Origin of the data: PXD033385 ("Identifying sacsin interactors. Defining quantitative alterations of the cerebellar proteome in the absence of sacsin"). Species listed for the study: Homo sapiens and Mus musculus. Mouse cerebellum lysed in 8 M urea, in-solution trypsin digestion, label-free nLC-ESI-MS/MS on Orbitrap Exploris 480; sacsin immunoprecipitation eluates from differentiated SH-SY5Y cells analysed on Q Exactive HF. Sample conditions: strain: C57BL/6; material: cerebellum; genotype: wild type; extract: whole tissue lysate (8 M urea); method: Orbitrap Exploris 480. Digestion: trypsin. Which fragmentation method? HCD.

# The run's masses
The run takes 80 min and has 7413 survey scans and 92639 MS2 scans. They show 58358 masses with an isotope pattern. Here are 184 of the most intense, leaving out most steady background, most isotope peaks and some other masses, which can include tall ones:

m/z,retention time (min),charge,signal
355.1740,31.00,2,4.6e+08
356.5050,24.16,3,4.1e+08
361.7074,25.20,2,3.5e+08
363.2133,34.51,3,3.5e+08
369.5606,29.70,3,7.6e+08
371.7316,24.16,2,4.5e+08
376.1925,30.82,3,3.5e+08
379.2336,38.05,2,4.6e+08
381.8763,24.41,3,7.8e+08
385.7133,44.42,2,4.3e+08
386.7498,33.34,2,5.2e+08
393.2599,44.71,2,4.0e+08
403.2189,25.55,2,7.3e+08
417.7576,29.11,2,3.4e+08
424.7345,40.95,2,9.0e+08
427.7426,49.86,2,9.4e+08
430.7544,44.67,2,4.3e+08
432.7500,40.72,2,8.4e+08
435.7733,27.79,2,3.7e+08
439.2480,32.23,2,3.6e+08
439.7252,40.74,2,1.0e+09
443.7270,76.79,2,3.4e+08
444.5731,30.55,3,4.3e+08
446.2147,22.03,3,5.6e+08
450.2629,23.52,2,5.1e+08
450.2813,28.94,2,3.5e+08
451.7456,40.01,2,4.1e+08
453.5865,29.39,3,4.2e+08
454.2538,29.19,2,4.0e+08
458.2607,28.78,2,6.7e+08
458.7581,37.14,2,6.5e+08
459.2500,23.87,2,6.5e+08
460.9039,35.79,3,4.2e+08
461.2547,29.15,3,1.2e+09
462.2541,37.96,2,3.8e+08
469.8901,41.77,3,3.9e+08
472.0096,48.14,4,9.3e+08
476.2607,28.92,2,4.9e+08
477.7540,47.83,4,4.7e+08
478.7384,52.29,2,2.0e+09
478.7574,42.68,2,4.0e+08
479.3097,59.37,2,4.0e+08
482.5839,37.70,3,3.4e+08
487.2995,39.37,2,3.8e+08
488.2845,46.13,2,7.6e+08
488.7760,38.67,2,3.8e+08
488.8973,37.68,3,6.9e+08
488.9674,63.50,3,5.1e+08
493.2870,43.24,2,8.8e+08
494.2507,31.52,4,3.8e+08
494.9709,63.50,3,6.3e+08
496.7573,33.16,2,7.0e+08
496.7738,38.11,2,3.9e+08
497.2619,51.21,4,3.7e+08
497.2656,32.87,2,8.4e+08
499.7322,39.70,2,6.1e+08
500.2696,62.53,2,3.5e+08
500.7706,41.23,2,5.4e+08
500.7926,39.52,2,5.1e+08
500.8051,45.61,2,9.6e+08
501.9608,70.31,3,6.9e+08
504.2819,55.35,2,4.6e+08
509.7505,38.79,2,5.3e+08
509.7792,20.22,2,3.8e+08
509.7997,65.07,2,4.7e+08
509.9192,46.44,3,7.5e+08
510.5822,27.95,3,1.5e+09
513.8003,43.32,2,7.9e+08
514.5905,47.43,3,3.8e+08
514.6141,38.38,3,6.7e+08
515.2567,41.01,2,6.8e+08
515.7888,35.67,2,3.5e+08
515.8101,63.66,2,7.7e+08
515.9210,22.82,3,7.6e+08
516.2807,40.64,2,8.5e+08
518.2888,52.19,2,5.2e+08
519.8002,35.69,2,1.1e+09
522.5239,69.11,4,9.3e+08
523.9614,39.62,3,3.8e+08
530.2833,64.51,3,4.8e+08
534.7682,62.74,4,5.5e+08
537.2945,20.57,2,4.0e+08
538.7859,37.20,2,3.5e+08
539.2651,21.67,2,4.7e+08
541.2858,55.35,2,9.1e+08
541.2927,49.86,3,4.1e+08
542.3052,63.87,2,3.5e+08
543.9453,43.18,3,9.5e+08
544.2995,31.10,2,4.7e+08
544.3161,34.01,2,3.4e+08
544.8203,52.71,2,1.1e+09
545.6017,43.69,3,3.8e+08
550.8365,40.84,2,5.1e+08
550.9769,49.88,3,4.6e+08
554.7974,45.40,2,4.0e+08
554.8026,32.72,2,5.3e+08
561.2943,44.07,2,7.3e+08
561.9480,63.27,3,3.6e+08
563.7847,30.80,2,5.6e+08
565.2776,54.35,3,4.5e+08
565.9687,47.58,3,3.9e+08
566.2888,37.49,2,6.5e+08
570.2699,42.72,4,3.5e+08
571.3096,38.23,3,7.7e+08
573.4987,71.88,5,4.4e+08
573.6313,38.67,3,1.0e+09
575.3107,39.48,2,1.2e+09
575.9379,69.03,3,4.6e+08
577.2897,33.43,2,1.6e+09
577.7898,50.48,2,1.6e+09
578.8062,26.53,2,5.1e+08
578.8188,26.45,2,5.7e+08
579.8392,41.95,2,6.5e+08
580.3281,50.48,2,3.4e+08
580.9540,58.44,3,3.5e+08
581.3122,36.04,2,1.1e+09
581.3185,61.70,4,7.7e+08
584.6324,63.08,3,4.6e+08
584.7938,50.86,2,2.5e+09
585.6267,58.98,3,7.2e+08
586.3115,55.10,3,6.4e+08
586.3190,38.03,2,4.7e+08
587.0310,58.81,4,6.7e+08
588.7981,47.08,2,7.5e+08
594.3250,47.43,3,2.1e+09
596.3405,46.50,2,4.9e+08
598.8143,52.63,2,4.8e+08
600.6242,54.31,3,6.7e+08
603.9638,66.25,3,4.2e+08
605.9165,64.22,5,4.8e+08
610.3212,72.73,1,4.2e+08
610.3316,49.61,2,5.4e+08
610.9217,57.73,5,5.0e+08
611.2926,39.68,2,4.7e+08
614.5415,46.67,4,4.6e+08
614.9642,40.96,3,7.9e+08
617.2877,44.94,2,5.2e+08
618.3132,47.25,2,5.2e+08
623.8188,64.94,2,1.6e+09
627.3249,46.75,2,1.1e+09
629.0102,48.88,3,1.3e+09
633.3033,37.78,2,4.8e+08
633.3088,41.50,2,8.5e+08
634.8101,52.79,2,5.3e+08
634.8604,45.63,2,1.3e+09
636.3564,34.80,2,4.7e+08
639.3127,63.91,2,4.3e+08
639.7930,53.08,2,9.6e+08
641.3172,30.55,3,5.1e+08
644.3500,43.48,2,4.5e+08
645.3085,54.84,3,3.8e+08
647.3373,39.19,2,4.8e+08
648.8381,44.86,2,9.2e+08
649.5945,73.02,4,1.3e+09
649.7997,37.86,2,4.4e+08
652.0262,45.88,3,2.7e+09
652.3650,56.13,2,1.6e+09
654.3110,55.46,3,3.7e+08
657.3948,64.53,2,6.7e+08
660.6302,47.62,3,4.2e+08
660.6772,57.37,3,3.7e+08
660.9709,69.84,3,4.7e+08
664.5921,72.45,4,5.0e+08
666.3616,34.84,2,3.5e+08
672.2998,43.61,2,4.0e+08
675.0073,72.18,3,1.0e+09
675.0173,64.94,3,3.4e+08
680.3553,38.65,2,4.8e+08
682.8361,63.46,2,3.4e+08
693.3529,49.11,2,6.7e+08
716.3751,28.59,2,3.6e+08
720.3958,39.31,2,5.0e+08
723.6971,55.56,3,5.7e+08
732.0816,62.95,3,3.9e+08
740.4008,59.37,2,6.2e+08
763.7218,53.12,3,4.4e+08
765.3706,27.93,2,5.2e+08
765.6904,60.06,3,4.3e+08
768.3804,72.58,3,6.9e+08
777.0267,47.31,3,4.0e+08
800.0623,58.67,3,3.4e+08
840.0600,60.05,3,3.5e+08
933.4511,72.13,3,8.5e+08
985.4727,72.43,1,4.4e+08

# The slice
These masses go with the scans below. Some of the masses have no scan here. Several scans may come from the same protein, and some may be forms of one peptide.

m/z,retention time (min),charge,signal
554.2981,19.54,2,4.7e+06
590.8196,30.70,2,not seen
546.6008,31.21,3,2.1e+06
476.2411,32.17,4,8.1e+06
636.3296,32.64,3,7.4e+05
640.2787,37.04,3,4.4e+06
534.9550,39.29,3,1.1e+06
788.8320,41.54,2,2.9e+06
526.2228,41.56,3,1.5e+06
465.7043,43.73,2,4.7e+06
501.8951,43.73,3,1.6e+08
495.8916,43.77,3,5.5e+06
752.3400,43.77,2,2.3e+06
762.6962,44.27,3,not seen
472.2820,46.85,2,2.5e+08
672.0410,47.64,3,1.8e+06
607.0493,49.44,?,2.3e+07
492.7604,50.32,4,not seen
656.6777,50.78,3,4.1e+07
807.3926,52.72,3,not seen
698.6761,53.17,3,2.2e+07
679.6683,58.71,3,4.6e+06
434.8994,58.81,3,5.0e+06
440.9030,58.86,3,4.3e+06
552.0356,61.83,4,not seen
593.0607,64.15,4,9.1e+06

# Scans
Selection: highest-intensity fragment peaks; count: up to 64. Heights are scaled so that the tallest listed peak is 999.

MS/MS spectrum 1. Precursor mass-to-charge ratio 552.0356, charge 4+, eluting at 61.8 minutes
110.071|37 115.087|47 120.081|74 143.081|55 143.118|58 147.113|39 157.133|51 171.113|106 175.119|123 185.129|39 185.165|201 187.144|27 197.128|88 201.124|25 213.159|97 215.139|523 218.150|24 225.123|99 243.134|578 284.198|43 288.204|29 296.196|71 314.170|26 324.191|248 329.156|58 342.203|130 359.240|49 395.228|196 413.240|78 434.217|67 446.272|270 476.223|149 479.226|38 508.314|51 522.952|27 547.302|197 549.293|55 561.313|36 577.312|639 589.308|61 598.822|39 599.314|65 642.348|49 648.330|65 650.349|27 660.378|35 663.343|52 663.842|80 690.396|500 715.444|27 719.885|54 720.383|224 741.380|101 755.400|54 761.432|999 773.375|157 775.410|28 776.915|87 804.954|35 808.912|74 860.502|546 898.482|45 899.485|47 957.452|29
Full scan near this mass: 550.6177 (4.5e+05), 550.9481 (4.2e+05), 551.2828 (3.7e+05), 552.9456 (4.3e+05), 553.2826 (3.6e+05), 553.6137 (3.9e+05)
Hits:
  RGDFIPGLRVDGM[Oxidation]DILC[Carbamidomethyl]VR - 0.99
From: Pyruvate dehydrogenase E1 component subunit alpha, somatic form, mitochondrial (Pdha1, P35486)
Peak labels: 577.312 = y15+++, 547.302 = y4, 773.375 = b14++, 476.223 = b4, 175.119 = y1, 776.915 = y14-CH4SO++, 120.081 = Imm-F, 808.912 = y14++, 434.217 = y3, 589.308 = b5, 329.156 = b3, 642.348 = b12++, 561.313 = a5, 660.378 = y5, 775.410 = y6
Probable co-eluting peptide: ELVALMSAIR/2 at m/z 551.82, with 243.134 = b2, 288.204 = y2, 342.203 = b3, 359.240 = y3, 413.240 = b4, 446.272 = y4, 690.396 = y6, 761.432 = y7, 860.502 = y8

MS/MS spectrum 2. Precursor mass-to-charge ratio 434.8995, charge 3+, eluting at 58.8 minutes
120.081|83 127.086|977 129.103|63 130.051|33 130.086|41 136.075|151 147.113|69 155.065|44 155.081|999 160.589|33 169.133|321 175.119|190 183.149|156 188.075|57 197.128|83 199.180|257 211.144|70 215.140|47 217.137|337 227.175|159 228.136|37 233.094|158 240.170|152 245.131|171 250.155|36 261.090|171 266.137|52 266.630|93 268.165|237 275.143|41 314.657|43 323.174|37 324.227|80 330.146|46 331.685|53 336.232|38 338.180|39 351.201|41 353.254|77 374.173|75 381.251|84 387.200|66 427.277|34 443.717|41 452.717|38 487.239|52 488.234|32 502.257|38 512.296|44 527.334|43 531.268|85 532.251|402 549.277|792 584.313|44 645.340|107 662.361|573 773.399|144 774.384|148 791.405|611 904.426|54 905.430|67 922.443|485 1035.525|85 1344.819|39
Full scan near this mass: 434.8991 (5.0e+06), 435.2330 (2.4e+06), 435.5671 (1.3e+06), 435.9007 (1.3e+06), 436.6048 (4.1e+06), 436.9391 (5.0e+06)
Hits:
  GPILMELQT[Dehydrated]YR - 0.85
  anything else - 0.15
From: Pyruvate dehydrogenase E1 component subunit alpha, somatic form, mitochondrial (Pdha1, P35486) (or a close relative)
Peak labels: 155.081 = b2, 127.086 = a2, 549.277 = y4, 791.405 = y6, 662.361 = y5, 922.443 = y7, 532.251 = y4-NH3, 217.137 = internal LM-CO, 199.180 = internal IL-CO, 268.165 = b3, 175.119 = y1, 261.090 = internal ME, 245.131 = internal LM, 227.175 = internal IL, 233.094 = internal ME-CO, 183.149 = internal PI-CO, 240.170 = a3, 136.075 = Imm-Y, 774.384 = y6-NH3, 773.399 = y6-H2O, 645.340 = y5-NH3, 266.630 = y4-NH3++, 1035.525 = y8, 531.268 = y4-H2O, 381.251 = b4, 324.227 = internal PIL, 353.254 = a4, 374.173 = internal LME, 211.144 = internal PI, 387.200 = y6-H2O++, 904.426 = y7-H2O, 331.685 = y5++, 266.137 = y4-H2O++, 512.296 = b5, 584.313 = internal PILME, 275.143 = y4++, 338.180 = y2, 452.717 = y7-H2O++, 323.174 = y5-NH3++, 250.155 = b3-H2O

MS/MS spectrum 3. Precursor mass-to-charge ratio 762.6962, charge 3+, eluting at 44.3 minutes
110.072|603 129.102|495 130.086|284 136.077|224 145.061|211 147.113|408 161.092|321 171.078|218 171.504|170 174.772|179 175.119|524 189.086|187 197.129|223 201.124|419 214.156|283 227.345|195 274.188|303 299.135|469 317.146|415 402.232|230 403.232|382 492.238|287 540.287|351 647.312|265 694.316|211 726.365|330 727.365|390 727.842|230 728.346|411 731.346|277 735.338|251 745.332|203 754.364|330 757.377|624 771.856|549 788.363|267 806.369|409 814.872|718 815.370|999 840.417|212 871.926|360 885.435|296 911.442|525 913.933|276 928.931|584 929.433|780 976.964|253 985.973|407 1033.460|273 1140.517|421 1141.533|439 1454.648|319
Hits:
  TSQIDISSGSGLNDGQWHEVR - 0.99
From: Contactin-associated protein-like 2 (Cntnap2, Q9CPW0)
Peak labels: 815.370 = b8-NH3, 929.433 = y17++ isotope, 814.872 = y15++, 110.072 = Imm-H, 928.931 = y17++, 911.442 = y7, 175.119 = y1, 299.135 = b3-H2O, 1140.517 = y9, 201.124 = internal IS, 317.146 = b3, 728.346 = b7-NH3, 806.369 = y15-NH3++, 727.365 = b7-H2O, 403.232 = y3, 540.287 = y4, 726.365 = y5, 161.092 = a2, 274.188 = y2, 647.312 = y11-NH3++, 976.964 = y18-NH3++, 727.842 = y13++, 171.078 = b2-H2O, 145.061 = internal SG, 189.086 = b2

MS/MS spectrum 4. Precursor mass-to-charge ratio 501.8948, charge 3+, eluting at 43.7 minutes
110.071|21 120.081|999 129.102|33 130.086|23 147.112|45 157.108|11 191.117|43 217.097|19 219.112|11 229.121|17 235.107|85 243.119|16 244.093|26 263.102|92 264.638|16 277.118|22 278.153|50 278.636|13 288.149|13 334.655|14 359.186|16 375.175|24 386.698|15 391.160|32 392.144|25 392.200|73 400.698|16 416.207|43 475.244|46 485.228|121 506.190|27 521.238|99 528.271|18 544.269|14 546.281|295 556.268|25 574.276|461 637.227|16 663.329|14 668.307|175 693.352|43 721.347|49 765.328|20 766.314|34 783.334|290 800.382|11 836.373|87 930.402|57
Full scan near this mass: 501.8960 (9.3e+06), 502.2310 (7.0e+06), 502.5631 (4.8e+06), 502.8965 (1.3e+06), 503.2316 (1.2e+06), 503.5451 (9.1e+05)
Hits:
  RMAGSAFDFENMK - 0.99
From: Rab GDP dissociation inhibitor alpha (Gdi1, P50396)
Peak labels: 120.081 = Imm-F, 574.276 = b6, 546.281 = a6, 783.334 = y6, 668.307 = y5, 485.228 = b5-H2O, 521.238 = y4, 263.102 = internal FD, 836.373 = b8, 235.107 = internal FD-CO, 392.200 = y3, 930.402 = y7, 278.153 = y2, 721.347 = b7, 147.112 = y1, 191.117 = internal AF-CO, 693.352 = a7, 416.207 = b4, 766.314 = y6-NH3, 129.102 = y1-H2O, 391.160 = internal FEN, 506.190 = internal DFEN, 244.093 = internal EN, 556.268 = b6-H2O, 392.144 = internal DFE, 130.086 = y1-NH3, 277.118 = internal FE, 765.328 = y6-H2O, 243.119 = b5-H2O++, 359.186 = b3, 334.655 = y5++, 278.636 = b6-H2O++, 288.149 = b2, 219.112 = internal AF

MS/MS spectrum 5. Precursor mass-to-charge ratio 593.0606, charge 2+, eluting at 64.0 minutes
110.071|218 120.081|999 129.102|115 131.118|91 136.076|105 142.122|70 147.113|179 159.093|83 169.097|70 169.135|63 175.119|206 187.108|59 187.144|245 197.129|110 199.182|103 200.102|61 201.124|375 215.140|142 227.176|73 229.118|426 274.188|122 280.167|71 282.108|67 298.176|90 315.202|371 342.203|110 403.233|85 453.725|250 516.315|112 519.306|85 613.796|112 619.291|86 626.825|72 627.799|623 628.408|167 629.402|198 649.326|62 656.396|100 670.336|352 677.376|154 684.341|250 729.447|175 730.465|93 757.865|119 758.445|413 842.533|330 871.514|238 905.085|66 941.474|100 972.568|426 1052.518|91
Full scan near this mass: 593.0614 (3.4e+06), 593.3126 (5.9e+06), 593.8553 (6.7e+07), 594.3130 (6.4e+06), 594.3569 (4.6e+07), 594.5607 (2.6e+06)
Hits: unidentified
Some peaks fit a peptide that may have been co-isolated: LTTLELLEVR/2 at m/z 593.86, with 175.119 = y1, 215.140 = b2, 274.188 = y2, 403.233 = y3, 516.315 = y4, 629.402 = y5, 758.445 = y6, 972.568 = y8

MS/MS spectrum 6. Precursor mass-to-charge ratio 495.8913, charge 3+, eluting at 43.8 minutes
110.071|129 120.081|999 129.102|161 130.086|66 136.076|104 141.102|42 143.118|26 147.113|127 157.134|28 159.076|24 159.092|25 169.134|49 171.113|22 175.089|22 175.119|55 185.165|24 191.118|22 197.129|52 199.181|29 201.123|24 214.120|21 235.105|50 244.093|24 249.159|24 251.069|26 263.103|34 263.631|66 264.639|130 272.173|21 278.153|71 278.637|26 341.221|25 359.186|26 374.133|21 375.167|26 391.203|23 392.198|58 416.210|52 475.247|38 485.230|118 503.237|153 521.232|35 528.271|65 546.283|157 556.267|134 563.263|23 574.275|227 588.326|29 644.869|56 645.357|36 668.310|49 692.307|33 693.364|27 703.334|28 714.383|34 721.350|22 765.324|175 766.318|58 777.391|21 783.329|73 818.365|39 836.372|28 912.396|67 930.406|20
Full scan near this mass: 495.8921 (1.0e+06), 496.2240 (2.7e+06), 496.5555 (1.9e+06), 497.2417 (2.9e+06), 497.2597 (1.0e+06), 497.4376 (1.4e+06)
Against scan 4, the neutral mass is about 18.01 Da lighter. Recurring here: that scan's b4, b6, b7, y1, y2, y3, y4 and y5. Shifted by that mass: scan 4's b8 to 818.365, y6 to 765.324, y7 to 912.396.
Hits:
  RMAGSAFD[Dehydrated]FENMK - 0.70
  RMAGS[Dehydrated]AFDFENMK - 0.15
  anything else - 0.15
The peaks do not settle the modification site.
From: Rab GDP dissociation inhibitor alpha (Gdi1, P50396)
Peak labels (top candidate): 120.081 = Imm-F, 574.275 = b6, 765.324 = y6, 129.102 = y1-H2O, 546.283 = a6, 503.237 = b5, 556.267 = b6-H2O, 147.113 = y1, 485.230 = b5-H2O, 278.153 = y2, 912.396 = y7, 130.086 = y1-NH3, 392.198 = y3, 416.210 = b4, 668.310 = y5, 818.365 = b8, 475.247 = a5, 521.232 = y4, 703.334 = b7-H2O, 359.186 = b3, 375.167 = y3-NH3, 278.637 = b6-H2O++, 244.093 = internal EN, 159.076 = internal SA, 721.350 = b7, 374.133 = internal D[Dehydrated]FE

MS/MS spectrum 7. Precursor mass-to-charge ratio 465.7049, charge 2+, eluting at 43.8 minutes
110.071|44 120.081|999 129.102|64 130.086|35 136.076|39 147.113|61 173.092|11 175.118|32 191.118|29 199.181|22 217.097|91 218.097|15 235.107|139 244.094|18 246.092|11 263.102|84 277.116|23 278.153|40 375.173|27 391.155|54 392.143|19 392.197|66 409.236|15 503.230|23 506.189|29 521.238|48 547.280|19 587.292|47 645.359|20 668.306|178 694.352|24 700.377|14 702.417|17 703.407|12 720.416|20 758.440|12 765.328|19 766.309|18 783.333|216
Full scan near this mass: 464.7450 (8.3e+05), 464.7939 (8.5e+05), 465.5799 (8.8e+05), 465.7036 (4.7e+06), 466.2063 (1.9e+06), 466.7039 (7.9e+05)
Relative to scan 4, this peptide measures about 573.27 Da lighter. The two peak together, so the shorter may have broken off the longer in the ion source. Recurring here: that scan's y1, y2, y3, y4, y5 and y6. Shifted by that mass: that scan's b8 to 263.102 (b2 here).
Hits:
  FDFENMK - 0.99
From: Rab GDP dissociation inhibitor alpha (Gdi1, P50396)
Peak labels: 120.081 = Imm-F, 783.333 = y6, 668.306 = y5, 235.107 = a2, 263.102 = b2, 392.197 = y3, 129.102 = y1-H2O, 147.113 = y1, 521.238 = y4, 278.153 = y2, 130.086 = y1-NH3, 506.189 = internal DFEN, 375.173 = y3-NH3, 277.116 = internal FE, 503.230 = y4-H2O, 392.143 = internal DFE, 765.328 = y6-H2O, 766.309 = y6-NH3, 244.094 = internal EN, 218.097 = internal NM-CO, 246.092 = internal NM

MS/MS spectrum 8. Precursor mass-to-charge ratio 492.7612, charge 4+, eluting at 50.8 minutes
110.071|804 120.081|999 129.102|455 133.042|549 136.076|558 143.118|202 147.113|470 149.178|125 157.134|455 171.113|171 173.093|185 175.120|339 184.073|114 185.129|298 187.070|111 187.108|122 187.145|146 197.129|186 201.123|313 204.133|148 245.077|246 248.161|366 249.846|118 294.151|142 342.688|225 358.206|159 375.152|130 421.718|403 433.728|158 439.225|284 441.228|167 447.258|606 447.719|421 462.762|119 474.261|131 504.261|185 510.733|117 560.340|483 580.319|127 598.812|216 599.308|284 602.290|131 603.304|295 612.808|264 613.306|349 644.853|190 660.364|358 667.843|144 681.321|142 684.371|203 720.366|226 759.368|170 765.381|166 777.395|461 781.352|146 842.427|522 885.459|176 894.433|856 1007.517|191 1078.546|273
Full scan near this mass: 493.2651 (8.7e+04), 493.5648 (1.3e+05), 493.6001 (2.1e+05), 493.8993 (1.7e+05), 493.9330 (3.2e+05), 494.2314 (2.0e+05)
Hits:
  LTVHEGQELALGC[Carbamidomethyl]LAQTK - 0.99
From: Immunoglobulin superfamily member 8 (Igsf8, Q8R366)
Peak labels: 894.433 = b8, 110.071 = Imm-H, 447.258 = y4, 133.042 = Imm-C(cam), 560.340 = y5, 147.113 = y1, 777.395 = y7, 129.102 = y1-H2O, 447.719 = b8++, 248.161 = y2, 1078.546 = b10, 720.366 = y6, 1007.517 = b9, 197.129 = b2-H2O, 504.261 = b9++, 765.381 = b7, 358.206 = y3-H2O, 187.145 = a2, 580.319 = b5

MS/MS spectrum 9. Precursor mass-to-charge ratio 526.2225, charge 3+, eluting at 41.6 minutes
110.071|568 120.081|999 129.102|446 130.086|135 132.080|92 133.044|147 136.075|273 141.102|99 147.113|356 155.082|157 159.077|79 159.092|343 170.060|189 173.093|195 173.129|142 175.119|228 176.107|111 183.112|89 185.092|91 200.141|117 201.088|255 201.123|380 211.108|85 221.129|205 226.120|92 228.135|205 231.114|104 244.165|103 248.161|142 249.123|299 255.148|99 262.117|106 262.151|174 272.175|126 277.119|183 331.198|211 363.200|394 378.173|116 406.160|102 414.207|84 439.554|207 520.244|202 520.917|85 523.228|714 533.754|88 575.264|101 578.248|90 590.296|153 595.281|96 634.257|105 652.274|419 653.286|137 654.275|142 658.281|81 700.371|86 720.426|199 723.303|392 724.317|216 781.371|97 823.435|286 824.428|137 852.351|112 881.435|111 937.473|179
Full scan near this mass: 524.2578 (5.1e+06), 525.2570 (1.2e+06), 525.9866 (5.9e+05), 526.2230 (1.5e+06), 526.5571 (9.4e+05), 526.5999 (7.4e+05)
Hits:
  FTFEEAEAEC[Carbamidomethyl]TSR - 0.99
From: Versican core protein (Vcan, Q62059)
Peak labels: 120.081 = Imm-F, 523.228 = y4, 652.274 = y5, 363.200 = y3, 723.303 = y6, 249.123 = b2, 175.119 = y1, 221.129 = a2, 262.151 = y2, 133.044 = Imm-C(cam), 654.275 = b5, 852.351 = y7, 262.117 = y4++, 634.257 = y5-H2O, 231.114 = b2-H2O, 406.160 = internal FEE

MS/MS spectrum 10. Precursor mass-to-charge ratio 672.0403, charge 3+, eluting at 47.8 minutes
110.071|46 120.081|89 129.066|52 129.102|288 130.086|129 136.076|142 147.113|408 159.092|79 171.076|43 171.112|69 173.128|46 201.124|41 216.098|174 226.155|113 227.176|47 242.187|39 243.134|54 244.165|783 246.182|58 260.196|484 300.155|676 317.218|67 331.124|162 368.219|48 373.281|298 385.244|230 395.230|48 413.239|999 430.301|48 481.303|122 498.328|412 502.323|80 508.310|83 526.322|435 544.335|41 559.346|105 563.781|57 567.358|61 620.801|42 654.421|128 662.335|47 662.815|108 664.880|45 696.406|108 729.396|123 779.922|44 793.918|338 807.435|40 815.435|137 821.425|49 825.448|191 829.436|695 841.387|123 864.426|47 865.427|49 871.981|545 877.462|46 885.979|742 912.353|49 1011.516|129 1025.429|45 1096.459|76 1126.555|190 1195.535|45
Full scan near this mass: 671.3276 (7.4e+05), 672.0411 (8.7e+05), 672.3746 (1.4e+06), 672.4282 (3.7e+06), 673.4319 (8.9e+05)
Hits:
  RISASPQRLTAFEEAIPK - 0.90
From: Aspartyl aminopeptidase (Dnpep, Q9Z2W0)
Peak labels: 244.165 = y2, 885.979 = b16++, 829.436 = b15++, 147.113 = y1, 793.918 = b14++, 129.102 = y1-H2O, 815.435 = y7-H2O, 130.086 = y1-NH3, 729.396 = b13++, 226.155 = y2-H2O, 120.081 = Imm-F, 877.462 = b16-NH3++, 664.880 = b12++

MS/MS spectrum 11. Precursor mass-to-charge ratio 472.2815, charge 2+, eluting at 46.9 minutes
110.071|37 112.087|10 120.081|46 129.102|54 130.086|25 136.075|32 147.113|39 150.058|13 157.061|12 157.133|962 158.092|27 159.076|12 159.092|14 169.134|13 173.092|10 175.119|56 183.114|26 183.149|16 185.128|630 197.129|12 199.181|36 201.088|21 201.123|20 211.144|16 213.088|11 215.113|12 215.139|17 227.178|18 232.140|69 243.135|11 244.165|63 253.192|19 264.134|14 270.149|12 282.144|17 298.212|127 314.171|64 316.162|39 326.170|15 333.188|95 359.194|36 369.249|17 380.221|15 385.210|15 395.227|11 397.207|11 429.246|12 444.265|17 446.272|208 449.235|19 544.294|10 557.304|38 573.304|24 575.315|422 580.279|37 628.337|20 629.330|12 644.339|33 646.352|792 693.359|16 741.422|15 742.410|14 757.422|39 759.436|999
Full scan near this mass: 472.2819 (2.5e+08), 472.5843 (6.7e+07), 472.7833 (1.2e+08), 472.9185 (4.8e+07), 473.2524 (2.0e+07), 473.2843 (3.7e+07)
Hits:
  AILAELTGR - 0.99
From: Pyruvate dehydrogenase E1 component subunit alpha, somatic form, mitochondrial (Pdha1, P35486)
Peak labels: 759.436 = y7, 157.133 = a2, 646.352 = y6, 185.128 = b2, 575.315 = y5, 446.272 = y4, 298.212 = b3, 333.188 = y3, 232.140 = y2, 314.171 = internal LAE, 175.119 = y1, 316.162 = y3-NH3, 557.304 = y5-H2O, 199.181 = internal IL-CO, 158.092 = y1-NH3, 201.088 = internal AE, 628.337 = y6-H2O, 227.178 = internal IL, 369.249 = b4, 215.139 = internal LT, 741.422 = y7-H2O, 380.221 = y7++, 742.410 = y7-NH3, 215.113 = y2-NH3, 429.246 = y4-NH3, 159.076 = internal TG, 197.129 = internal LT-H2O, 629.330 = y6-NH3, 243.135 = internal EL, 112.087 = Imm-R-NH3, 173.092 = internal AE-CO

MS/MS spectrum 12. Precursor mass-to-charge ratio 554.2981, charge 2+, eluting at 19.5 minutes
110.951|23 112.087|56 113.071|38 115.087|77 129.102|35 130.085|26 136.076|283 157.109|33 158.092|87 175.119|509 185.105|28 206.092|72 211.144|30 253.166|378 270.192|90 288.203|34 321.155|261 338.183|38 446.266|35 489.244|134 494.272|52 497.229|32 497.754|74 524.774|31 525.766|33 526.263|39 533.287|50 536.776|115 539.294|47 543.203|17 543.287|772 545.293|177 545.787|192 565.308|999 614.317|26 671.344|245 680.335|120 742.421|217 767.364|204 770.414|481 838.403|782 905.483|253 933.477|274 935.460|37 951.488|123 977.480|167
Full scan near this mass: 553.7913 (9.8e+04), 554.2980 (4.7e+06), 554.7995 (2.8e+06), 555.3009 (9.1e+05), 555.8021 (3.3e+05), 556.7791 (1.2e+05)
Hits:
  LRASDAGVYR - 0.99
From: a variant or close relative of Versican core protein (Vcan, Q62059)
Peak labels: 565.308 = y5, 838.403 = y8, 543.287 = b5, 175.119 = y1, 770.414 = b8, 253.166 = b2-NH3, 136.076 = Imm-Y, 933.477 = b9, 321.155 = y2-NH3, 905.483 = a9, 671.344 = b7, 742.421 = a8, 767.364 = y7, 545.787 = precursor-NH3++, 545.293 = precursor-H2O++, 977.480 = y9-NH3, 489.244 = y9-NH3++, 680.335 = y6, 270.192 = b2, 158.092 = y1-NH3, 497.754 = y9++, 112.087 = Imm-R-NH3, 494.272 = y4, 526.263 = b5-NH3, 338.183 = y2, 157.109 = y1-H2O, 614.317 = b6

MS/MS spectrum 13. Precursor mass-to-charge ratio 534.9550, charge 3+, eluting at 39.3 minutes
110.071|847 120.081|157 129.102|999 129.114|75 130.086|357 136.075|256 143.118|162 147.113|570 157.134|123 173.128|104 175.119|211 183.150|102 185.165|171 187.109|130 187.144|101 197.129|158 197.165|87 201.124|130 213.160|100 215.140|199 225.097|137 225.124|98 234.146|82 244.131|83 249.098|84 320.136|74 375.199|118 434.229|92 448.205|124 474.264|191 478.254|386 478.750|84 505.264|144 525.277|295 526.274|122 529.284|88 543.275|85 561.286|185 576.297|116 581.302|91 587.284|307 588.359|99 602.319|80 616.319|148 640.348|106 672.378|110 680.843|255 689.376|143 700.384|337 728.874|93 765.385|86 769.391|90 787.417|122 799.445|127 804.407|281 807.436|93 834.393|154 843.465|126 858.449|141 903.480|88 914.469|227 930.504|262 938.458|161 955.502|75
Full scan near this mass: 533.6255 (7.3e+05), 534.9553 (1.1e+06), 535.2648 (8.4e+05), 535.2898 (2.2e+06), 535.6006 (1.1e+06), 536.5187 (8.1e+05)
Hits:
  ERLGMIVDKIDADK - 0.90
From: a variant or close relative of Calumenin (Calu, O35887)
Peak labels: 129.102 = y1-H2O, 147.113 = y1, 130.086 = y1-NH3, 700.384 = b6, 804.407 = y7, 914.469 = b8, 561.286 = y5, 689.376 = y6, 799.445 = b7, 448.205 = y4, 728.874 = b13++, 529.284 = precursor-NH3+++, 903.480 = y8, 543.275 = y5-H2O, 244.131 = y2-H2O, 129.114 = Imm-R

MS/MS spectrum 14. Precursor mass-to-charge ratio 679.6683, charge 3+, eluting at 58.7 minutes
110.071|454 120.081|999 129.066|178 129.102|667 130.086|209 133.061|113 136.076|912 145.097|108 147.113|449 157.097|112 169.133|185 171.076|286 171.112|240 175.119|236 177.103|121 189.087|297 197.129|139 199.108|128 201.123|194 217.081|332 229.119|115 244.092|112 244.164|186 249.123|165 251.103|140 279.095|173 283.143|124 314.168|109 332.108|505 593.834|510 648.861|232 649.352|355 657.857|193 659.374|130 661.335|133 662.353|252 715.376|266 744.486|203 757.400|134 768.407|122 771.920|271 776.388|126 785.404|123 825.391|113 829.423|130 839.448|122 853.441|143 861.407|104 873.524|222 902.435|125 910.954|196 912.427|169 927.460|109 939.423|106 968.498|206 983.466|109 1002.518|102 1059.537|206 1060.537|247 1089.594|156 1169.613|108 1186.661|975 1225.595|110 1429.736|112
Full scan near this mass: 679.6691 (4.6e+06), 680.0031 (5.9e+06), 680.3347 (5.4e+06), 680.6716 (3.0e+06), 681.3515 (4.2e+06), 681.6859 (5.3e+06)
Hits:
  TDDYLDQPCLETINRIK - 0.99
From: Rab GDP dissociation inhibitor alpha (Gdi1, P50396)
Peak labels: 1186.661 = y10, 136.076 = Imm-Y, 129.102 = y1-H2O, 593.834 = y10++, 332.108 = b3, 147.113 = y1, 649.352 = y11-NH3++, 217.081 = b2, 189.087 = a2, 771.920 = y13++, 715.376 = y12++, 648.861 = y11-H2O++, 873.524 = y7, 130.086 = y1-NH3, 744.486 = y6, 910.954 = y15++, 201.123 = internal LD-CO, 657.857 = y11++, 279.095 = internal DY, 1089.594 = y9, 853.441 = y14++, 251.103 = internal DY-CO, 902.435 = y15-NH3++, 229.119 = internal LD, 1429.736 = y12, 244.092 = internal DQ, 1169.613 = y10-NH3

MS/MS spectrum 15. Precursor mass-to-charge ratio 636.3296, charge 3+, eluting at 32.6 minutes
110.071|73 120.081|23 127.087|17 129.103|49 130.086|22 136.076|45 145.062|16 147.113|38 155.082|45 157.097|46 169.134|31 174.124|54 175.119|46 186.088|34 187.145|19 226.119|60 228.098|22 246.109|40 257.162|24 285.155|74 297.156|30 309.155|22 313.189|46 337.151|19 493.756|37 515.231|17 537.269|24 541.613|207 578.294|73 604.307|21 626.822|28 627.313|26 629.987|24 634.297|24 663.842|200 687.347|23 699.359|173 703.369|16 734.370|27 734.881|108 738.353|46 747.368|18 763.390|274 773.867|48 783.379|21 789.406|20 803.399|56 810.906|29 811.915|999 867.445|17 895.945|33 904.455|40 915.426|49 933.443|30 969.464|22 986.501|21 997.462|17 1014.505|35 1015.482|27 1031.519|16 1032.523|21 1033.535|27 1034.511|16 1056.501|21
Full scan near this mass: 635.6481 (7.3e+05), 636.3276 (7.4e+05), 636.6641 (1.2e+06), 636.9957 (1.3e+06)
Hits:
  VGQPGAAGPVSPMC[Carbamidomethyl]PGRIR - 0.99
From: Alpha-2-HS-glycoprotein (Ahsg, P29699)
Peak labels: 811.915 = y16++, 763.390 = y15++, 541.613 = y16+++, 663.842 = y12++, 699.359 = y13++, 734.881 = y14++, 285.155 = b3, 578.294 = y10-NH3++, 226.119 = internal QP, 803.399 = y16-NH3++, 129.103 = a2, 175.119 = y1, 157.097 = b2, 155.082 = internal PG, 904.455 = y18++, 493.756 = y8++, 186.088 = internal GQ, 895.945 = y18-NH3++, 297.156 = internal PGAA, 626.822 = y11-NH3++, 257.162 = a3, 537.269 = y9++, 986.501 = y8, 1056.501 = y9-NH3, 127.087 = internal PG-CO

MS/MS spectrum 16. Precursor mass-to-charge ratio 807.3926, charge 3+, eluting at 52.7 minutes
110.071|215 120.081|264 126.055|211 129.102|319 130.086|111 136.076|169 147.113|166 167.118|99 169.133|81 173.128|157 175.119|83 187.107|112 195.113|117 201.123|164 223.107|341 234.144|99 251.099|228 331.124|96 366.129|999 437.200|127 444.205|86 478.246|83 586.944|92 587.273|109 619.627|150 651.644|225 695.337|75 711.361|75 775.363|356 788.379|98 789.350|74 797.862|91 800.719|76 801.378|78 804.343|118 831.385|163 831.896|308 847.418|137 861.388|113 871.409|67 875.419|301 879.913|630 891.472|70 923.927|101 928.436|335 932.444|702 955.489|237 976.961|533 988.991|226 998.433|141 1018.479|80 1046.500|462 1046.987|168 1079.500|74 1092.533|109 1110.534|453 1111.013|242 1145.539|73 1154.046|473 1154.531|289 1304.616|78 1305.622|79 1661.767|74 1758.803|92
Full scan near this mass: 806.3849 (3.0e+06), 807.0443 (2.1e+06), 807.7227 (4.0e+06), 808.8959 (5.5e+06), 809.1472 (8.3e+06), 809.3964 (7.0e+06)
Hits:
  ISGADINSIC[Carbamidomethyl]QESGMLAVRENR - 0.90
From: 26S proteasome regulatory subunit 6B (Psmc4, P54775)
Peak labels: 932.444 = y16++, 1154.046 = y21++, 1046.500 = y18++, 1110.534 = y20++, 775.363 = y13++, 831.896 = y14++, 875.419 = y15++, 988.991 = y17++, 201.123 = b2, 173.128 = a2, 923.927 = y16-NH3++, 331.124 = internal SGAD, 444.205 = b5, 175.119 = y1, 801.378 = precursor-H2O+++, 695.337 = y12++, 1145.539 = y21-NH3++
Probable co-eluting peptide: SYDVPPPPMEPDHPFYSNISK/3 at m/z 806.37, with 147.113 = y1, 234.144 = y2, 366.129 = b3, 711.361 = y6, 955.489 = y8, 1304.616 = y11, 1661.767 = y14, 1758.803 = y15

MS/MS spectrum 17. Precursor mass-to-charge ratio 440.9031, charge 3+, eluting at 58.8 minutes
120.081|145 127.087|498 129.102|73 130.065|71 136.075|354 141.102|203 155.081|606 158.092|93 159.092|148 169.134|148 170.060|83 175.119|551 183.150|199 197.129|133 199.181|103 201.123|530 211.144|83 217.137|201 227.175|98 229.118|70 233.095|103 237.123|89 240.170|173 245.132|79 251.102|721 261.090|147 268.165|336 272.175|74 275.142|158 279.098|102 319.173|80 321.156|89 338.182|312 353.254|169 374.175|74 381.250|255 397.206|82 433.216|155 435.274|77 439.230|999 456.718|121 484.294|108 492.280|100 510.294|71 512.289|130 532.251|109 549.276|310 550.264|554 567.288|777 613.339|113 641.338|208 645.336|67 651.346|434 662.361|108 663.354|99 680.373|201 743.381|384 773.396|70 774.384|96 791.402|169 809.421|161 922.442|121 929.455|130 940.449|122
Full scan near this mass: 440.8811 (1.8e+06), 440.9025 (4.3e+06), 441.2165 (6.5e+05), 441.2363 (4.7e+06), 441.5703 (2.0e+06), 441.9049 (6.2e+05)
Against scan 2, the neutral mass is about 18.01 Da heavier. Shared peaks include scan 2's b2, b3, b4, b5, y1 and y2. Moved by the same mass: that scan's y4 to 567.288, y5 to 680.373, y6 to 809.421, y7 to 940.449.
Hits:
  GPILMELQTYR - 0.99
From: Pyruvate dehydrogenase E1 component subunit alpha, somatic form, mitochondrial (Pdha1, P35486) (or a close relative)
Peak labels: 439.230 = y3, 567.288 = y4, 155.081 = b2, 550.264 = y4-NH3, 175.119 = y1, 127.087 = a2, 136.075 = Imm-Y, 268.165 = b3, 338.182 = y2, 549.276 = y4-H2O, 381.250 = b4, 641.338 = b6, 217.137 = internal LM-CO, 680.373 = y5, 183.150 = internal PI-CO, 240.170 = a3, 791.402 = y6-H2O, 353.254 = a4, 809.421 = y6, 275.142 = y4-H2O++, 261.090 = internal ME, 512.289 = b5, 940.449 = y7, 922.442 = y7-H2O, 613.339 = a6, 662.361 = y5-H2O, 484.294 = a5, 199.181 = internal IL-CO, 233.095 = internal ME-CO, 227.175 = internal IL, 158.092 = y1-NH3, 321.156 = y2-NH3, 211.144 = internal PI, 245.132 = internal LM, 374.175 = internal LME

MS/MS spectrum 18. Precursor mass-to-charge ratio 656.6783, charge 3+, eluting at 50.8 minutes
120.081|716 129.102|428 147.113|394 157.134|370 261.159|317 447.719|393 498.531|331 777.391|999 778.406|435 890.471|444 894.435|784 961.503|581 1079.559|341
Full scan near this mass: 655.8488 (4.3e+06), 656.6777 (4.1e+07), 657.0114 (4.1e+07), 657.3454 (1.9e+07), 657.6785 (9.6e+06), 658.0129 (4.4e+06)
The same neutral mass as scan 8, at another charge and at about the same time. Recurring here: scan 8's b8, b8++, y1 and y7.
Hits:
  LTVHEGQELALGC[Carbamidomethyl]LAQTK - 0.90
From: Immunoglobulin superfamily member 8 (Igsf8, Q8R366)
Peak labels: 777.391 = y7, 894.435 = b8, 961.503 = y9, 890.471 = y8, 129.102 = y1-H2O, 147.113 = y1, 447.719 = b8++

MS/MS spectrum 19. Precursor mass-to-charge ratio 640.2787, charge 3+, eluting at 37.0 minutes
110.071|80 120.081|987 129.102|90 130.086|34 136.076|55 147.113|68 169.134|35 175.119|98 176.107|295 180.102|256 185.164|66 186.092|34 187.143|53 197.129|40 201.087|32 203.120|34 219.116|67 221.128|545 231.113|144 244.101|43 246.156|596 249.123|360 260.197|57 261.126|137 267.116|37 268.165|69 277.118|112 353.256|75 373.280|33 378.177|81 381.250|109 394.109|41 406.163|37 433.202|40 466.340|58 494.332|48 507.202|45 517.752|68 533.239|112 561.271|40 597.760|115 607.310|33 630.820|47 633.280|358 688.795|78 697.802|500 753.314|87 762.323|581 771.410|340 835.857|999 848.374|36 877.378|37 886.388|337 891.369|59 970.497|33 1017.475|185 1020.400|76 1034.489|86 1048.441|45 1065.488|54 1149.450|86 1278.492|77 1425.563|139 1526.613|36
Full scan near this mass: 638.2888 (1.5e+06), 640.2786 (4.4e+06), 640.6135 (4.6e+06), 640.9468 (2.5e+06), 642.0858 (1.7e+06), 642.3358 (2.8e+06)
Relative to scan 9, this peptide measures about 342.17 Da heavier. Shared peaks include that scan's b2 and y1. Shifted by that mass, divided by the ion's charge: scan 9's y4++ to 433.202 (y7++ here).
Hits:
  FTFEEAEAEC[Carbamidomethyl]TSRDAR - 0.99
From: Versican core protein (Vcan, Q62059)
Peak labels: 835.857 = y14++, 120.081 = Imm-F, 246.156 = y2, 762.323 = y13++, 221.128 = a2, 697.802 = y12++, 249.123 = b2, 633.280 = y11++, 886.388 = y15++, 231.113 = b2-H2O, 597.760 = y10++, 277.118 = internal FE, 533.239 = y9++, 175.119 = y1, 753.314 = y13-H2O++, 378.177 = b3-H2O, 688.795 = y12-H2O++, 1048.441 = y9-NH3, 433.202 = y7++, 406.163 = internal FEE, 877.378 = y15-H2O++, 848.374 = y7-NH3, 201.087 = internal EA

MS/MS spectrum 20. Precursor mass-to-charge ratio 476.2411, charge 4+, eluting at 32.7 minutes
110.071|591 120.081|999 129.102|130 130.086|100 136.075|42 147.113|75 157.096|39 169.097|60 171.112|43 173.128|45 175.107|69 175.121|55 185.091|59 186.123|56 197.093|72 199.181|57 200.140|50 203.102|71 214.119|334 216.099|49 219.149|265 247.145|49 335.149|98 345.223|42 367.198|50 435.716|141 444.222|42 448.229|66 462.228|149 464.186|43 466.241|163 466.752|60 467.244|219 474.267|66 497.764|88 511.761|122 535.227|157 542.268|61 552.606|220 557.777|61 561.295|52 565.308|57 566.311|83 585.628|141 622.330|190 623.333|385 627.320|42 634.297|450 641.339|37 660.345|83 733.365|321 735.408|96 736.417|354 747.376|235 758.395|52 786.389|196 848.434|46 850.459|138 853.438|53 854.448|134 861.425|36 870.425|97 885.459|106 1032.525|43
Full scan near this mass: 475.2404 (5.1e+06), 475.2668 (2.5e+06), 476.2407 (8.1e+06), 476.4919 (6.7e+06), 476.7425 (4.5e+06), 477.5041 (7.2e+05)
Hits:
  FVNRSPSPFHVVAEC[Carbamidomethyl]R - 0.99
From: Aspartyl aminopeptidase (Dnpep, Q9Z2W0)
Peak labels: 120.081 = Imm-F, 110.071 = Imm-H, 634.297 = y5, 214.119 = internal VN, 733.365 = y6, 219.149 = a2, 552.606 = y14+++, 535.227 = y4, 435.716 = y7++, 585.628 = y15+++, 885.459 = b8, 335.149 = y2, 870.425 = y7, 557.777 = y9++, 185.091 = internal SP, 186.123 = internal VN-CO, 175.121 = y1, 247.145 = b2, 1032.525 = b9, 171.112 = internal VA, 157.096 = internal SP-CO

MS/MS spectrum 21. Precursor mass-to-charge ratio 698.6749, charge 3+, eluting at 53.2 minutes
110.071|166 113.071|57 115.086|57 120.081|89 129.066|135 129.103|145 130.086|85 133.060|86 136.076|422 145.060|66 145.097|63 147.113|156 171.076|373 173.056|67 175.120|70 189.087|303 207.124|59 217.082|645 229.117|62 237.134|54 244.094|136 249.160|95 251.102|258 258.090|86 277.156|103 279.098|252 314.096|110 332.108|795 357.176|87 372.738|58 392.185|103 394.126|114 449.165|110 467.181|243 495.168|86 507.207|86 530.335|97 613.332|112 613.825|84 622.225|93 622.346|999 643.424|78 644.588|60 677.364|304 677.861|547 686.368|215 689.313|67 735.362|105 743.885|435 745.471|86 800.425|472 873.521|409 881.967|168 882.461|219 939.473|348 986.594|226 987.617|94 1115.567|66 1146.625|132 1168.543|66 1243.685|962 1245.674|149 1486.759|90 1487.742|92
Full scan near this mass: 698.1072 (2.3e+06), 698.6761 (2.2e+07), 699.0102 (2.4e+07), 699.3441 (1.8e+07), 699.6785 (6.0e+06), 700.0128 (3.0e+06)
Against scan 14, this peptide measures about 57.02 Da heavier. The peaks in common include that scan's b2, b3, y1 and y7. Moved by the same mass, divided by the ion's charge: scan 14's y9 to 1146.625, y10 to 1243.685, y10++ to 622.346, y11++ to 686.368, y12 to 1486.759.
Hits:
  TDDYLDQPC[Carbamidomethyl]LETINRIK - 0.99
From: Rab GDP dissociation inhibitor alpha (Gdi1, P50396)
Peak labels: 622.346 = y10++, 1243.685 = y10, 332.108 = b3, 217.082 = b2, 677.861 = y11-NH3++, 800.425 = y13++, 743.885 = y12++, 136.076 = Imm-Y, 873.521 = y7, 939.473 = y15++, 677.364 = y11-H2O++, 189.087 = a2, 251.102 = internal DY-CO, 279.098 = internal DY, 986.594 = y8, 882.461 = y14++ isotope, 686.368 = y11++, 881.967 = y14++, 147.113 = y1, 129.103 = y1-H2O, 244.094 = internal DQ, 1146.625 = y9, 394.126 = internal DDY, 613.332 = y10-H2O++, 314.096 = b3-H2O, 735.362 = y12-NH3++, 277.156 = internal YL, 530.335 = y4, 249.160 = internal YL-CO, 1486.759 = y12, 357.176 = internal LDQ, 258.090 = internal PC[Carbamidomethyl], 507.207 = internal DDYL, 495.168 = b4, 130.086 = y1-NH3, 613.825 = y10-NH3++, 643.424 = y5, 229.117 = internal LD, 372.738 = y6++

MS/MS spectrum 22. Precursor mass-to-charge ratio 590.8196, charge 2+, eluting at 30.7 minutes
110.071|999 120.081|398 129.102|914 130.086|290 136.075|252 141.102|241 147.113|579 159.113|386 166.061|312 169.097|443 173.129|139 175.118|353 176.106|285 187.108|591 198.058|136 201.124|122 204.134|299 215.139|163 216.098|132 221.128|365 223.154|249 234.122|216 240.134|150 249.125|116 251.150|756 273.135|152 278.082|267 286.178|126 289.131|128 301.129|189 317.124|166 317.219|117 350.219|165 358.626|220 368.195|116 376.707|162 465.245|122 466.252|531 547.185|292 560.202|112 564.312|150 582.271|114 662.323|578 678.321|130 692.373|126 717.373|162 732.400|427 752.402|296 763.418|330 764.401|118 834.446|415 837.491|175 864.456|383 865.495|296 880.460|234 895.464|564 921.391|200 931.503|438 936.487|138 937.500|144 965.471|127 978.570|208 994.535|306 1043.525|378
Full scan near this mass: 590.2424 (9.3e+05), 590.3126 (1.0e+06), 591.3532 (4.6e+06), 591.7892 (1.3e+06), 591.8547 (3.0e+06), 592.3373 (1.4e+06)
Hits:
  SVVYSQAITGR - 0.90
From: Versican core protein (Vcan, Q62059)
Peak labels: 187.108 = b2, 895.464 = y8, 169.097 = b2-H2O, 732.400 = y7, 159.113 = a2, 175.118 = y1, 994.535 = y9, 136.075 = Imm-Y, 286.178 = b3
Probable co-eluting peptide: AGRIPEQILGK/2 at m/z 591.35, with 147.113 = y1, 204.134 = y2, 317.219 = y3, 752.402 = b7, 865.495 = b8, 978.570 = b9

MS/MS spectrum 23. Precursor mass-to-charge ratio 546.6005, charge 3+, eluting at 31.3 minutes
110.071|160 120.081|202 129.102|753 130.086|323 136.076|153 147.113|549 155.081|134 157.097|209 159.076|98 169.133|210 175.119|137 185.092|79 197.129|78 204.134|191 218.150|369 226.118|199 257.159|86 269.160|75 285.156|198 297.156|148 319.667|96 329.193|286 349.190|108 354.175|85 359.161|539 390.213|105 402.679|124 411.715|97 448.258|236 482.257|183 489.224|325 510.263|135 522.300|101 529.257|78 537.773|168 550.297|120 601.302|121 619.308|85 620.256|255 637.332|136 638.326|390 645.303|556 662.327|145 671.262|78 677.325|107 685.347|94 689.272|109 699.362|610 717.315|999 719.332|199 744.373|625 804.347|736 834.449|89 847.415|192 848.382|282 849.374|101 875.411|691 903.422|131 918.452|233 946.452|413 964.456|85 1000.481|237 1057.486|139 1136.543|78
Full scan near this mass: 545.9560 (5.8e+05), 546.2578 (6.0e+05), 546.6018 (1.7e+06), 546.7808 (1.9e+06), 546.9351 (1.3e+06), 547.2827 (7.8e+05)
Against scan 15, this peptide measures about 269.19 Da lighter. Shared peaks include scan 15's b2, b3 and y1. Shifted by that mass, divided by the ion's charge: that scan's y8 to 717.315 (y6 here), y8++ to 359.161 (y6++ here), y9++ to 402.679 (y7++ here), y12++ to 529.257 (y10++ here), y16++ to 677.325 (y14++ here).
Hits:
  VGQPGAAGPVSPMC[Carbamidomethyl]PGR - 0.99
From: Alpha-2-HS-glycoprotein (Ahsg, P29699)
Peak labels: 717.315 = y6, 129.102 = a2, 804.347 = y7, 359.161 = y6++, 638.326 = b8, 489.224 = y4, 329.193 = y3, 620.256 = y5, 1000.481 = y9, 157.097 = b2, 226.118 = internal PGA, 285.156 = b3, 297.156 = internal PGAA, 1057.486 = y10, 175.119 = y1, 510.263 = b6, 903.422 = y8, 402.679 = y7++, 677.325 = y14++, 834.449 = b10, 257.159 = a3, 354.175 = internal QPGA, 529.257 = y10++
Probable co-eluting peptide: ERLMDVMAK/2 at m/z 546.78, with 147.113 = y1, 218.150 = y2, 349.190 = y3, 448.258 = y4, 645.303 = b5, 744.373 = b6, 875.411 = b7, 946.452 = b8

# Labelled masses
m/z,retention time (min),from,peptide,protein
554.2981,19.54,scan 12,LRASDAGVYR,a variant or close relative of Vcan
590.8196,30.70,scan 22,SVVYSQAITGR,Vcan
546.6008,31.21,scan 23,VGQPGAAGPVSPMC[Carbamidomethyl]PGR,Ahsg
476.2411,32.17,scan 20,FVNRSPSPFHVVAEC[Carbamidomethyl]R,Dnpep
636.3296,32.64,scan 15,VGQPGAAGPVSPMC[Carbamidomethyl]PGRIR,Ahsg
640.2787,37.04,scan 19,FTFEEAEAEC[Carbamidomethyl]TSRDAR,Vcan
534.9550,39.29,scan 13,ERLGMIVDKIDADK,a variant or close relative of Calu
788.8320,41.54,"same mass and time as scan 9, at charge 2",FTFEEAEAEC[Carbamidomethyl]TSR,Vcan
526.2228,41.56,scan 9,FTFEEAEAEC[Carbamidomethyl]TSR,Vcan
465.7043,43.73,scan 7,FDFENMK,Gdi1
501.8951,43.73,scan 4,RMAGSAFDFENMK,Gdi1
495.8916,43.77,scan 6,RMAGSAFD[Dehydrated]FENMK (site uncertain),Gdi1
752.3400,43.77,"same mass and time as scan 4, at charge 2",RMAGSAFDFENMK,Gdi1
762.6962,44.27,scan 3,TSQIDISSGSGLNDGQWHEVR,Cntnap2
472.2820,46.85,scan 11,AILAELTGR,Pdha1
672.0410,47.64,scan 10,RISASPQRLTAFEEAIPK,Dnpep
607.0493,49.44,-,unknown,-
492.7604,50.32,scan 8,LTVHEGQELALGC[Carbamidomethyl]LAQTK,Igsf8
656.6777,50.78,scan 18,LTVHEGQELALGC[Carbamidomethyl]LAQTK,Igsf8
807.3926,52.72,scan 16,ISGADINSIC[Carbamidomethyl]QESGMLAVRENR,Psmc4
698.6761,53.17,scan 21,TDDYLDQPC[Carbamidomethyl]LETINRIK,Gdi1
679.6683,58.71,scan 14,TDDYLDQPCLETINRIK,Gdi1
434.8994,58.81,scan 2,GPILMELQT[Dehydrated]YR,Pdha1 (or a close relative)
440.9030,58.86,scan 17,GPILMELQTYR,Pdha1 (or a close relative)
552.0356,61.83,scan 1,RGDFIPGLRVDGM[Oxidation]DILC[Carbamidomethyl]VR,Pdha1
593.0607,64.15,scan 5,unknown,-

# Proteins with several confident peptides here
- Scans 1, 2, 11 and 17: 3 peptides of Pyruvate dehydrogenase E1 component subunit alpha, somatic form, mitochondrial (Pdha1, P35486). These scans cover residues 133-141, 245-263 and 278-288 of its 390 residues. 1 of the peptides could also come from a close relative.
- Scans 4, 6, 7, 14 and 21: 3 peptides of Rab GDP dissociation inhibitor alpha (Gdi1, P50396). These scans cover residues 194-210 and 423-435 of its 447 residues.
- Scans 9, 12, 19 and 22: 4 peptides of Versican core protein (Vcan, Q62059) or of its close relatives.
- Scans 10 and 20: 2 peptides of Aspartyl aminopeptidase (Dnpep, Q9Z2W0). These scans cover residues 22-37 and 320-337 of its 473 residues.
- Scans 15 and 23: 2 peptides of Alpha-2-HS-glycoprotein (Ahsg, P29699). These scans cover residues 323-341 of its 345 residues.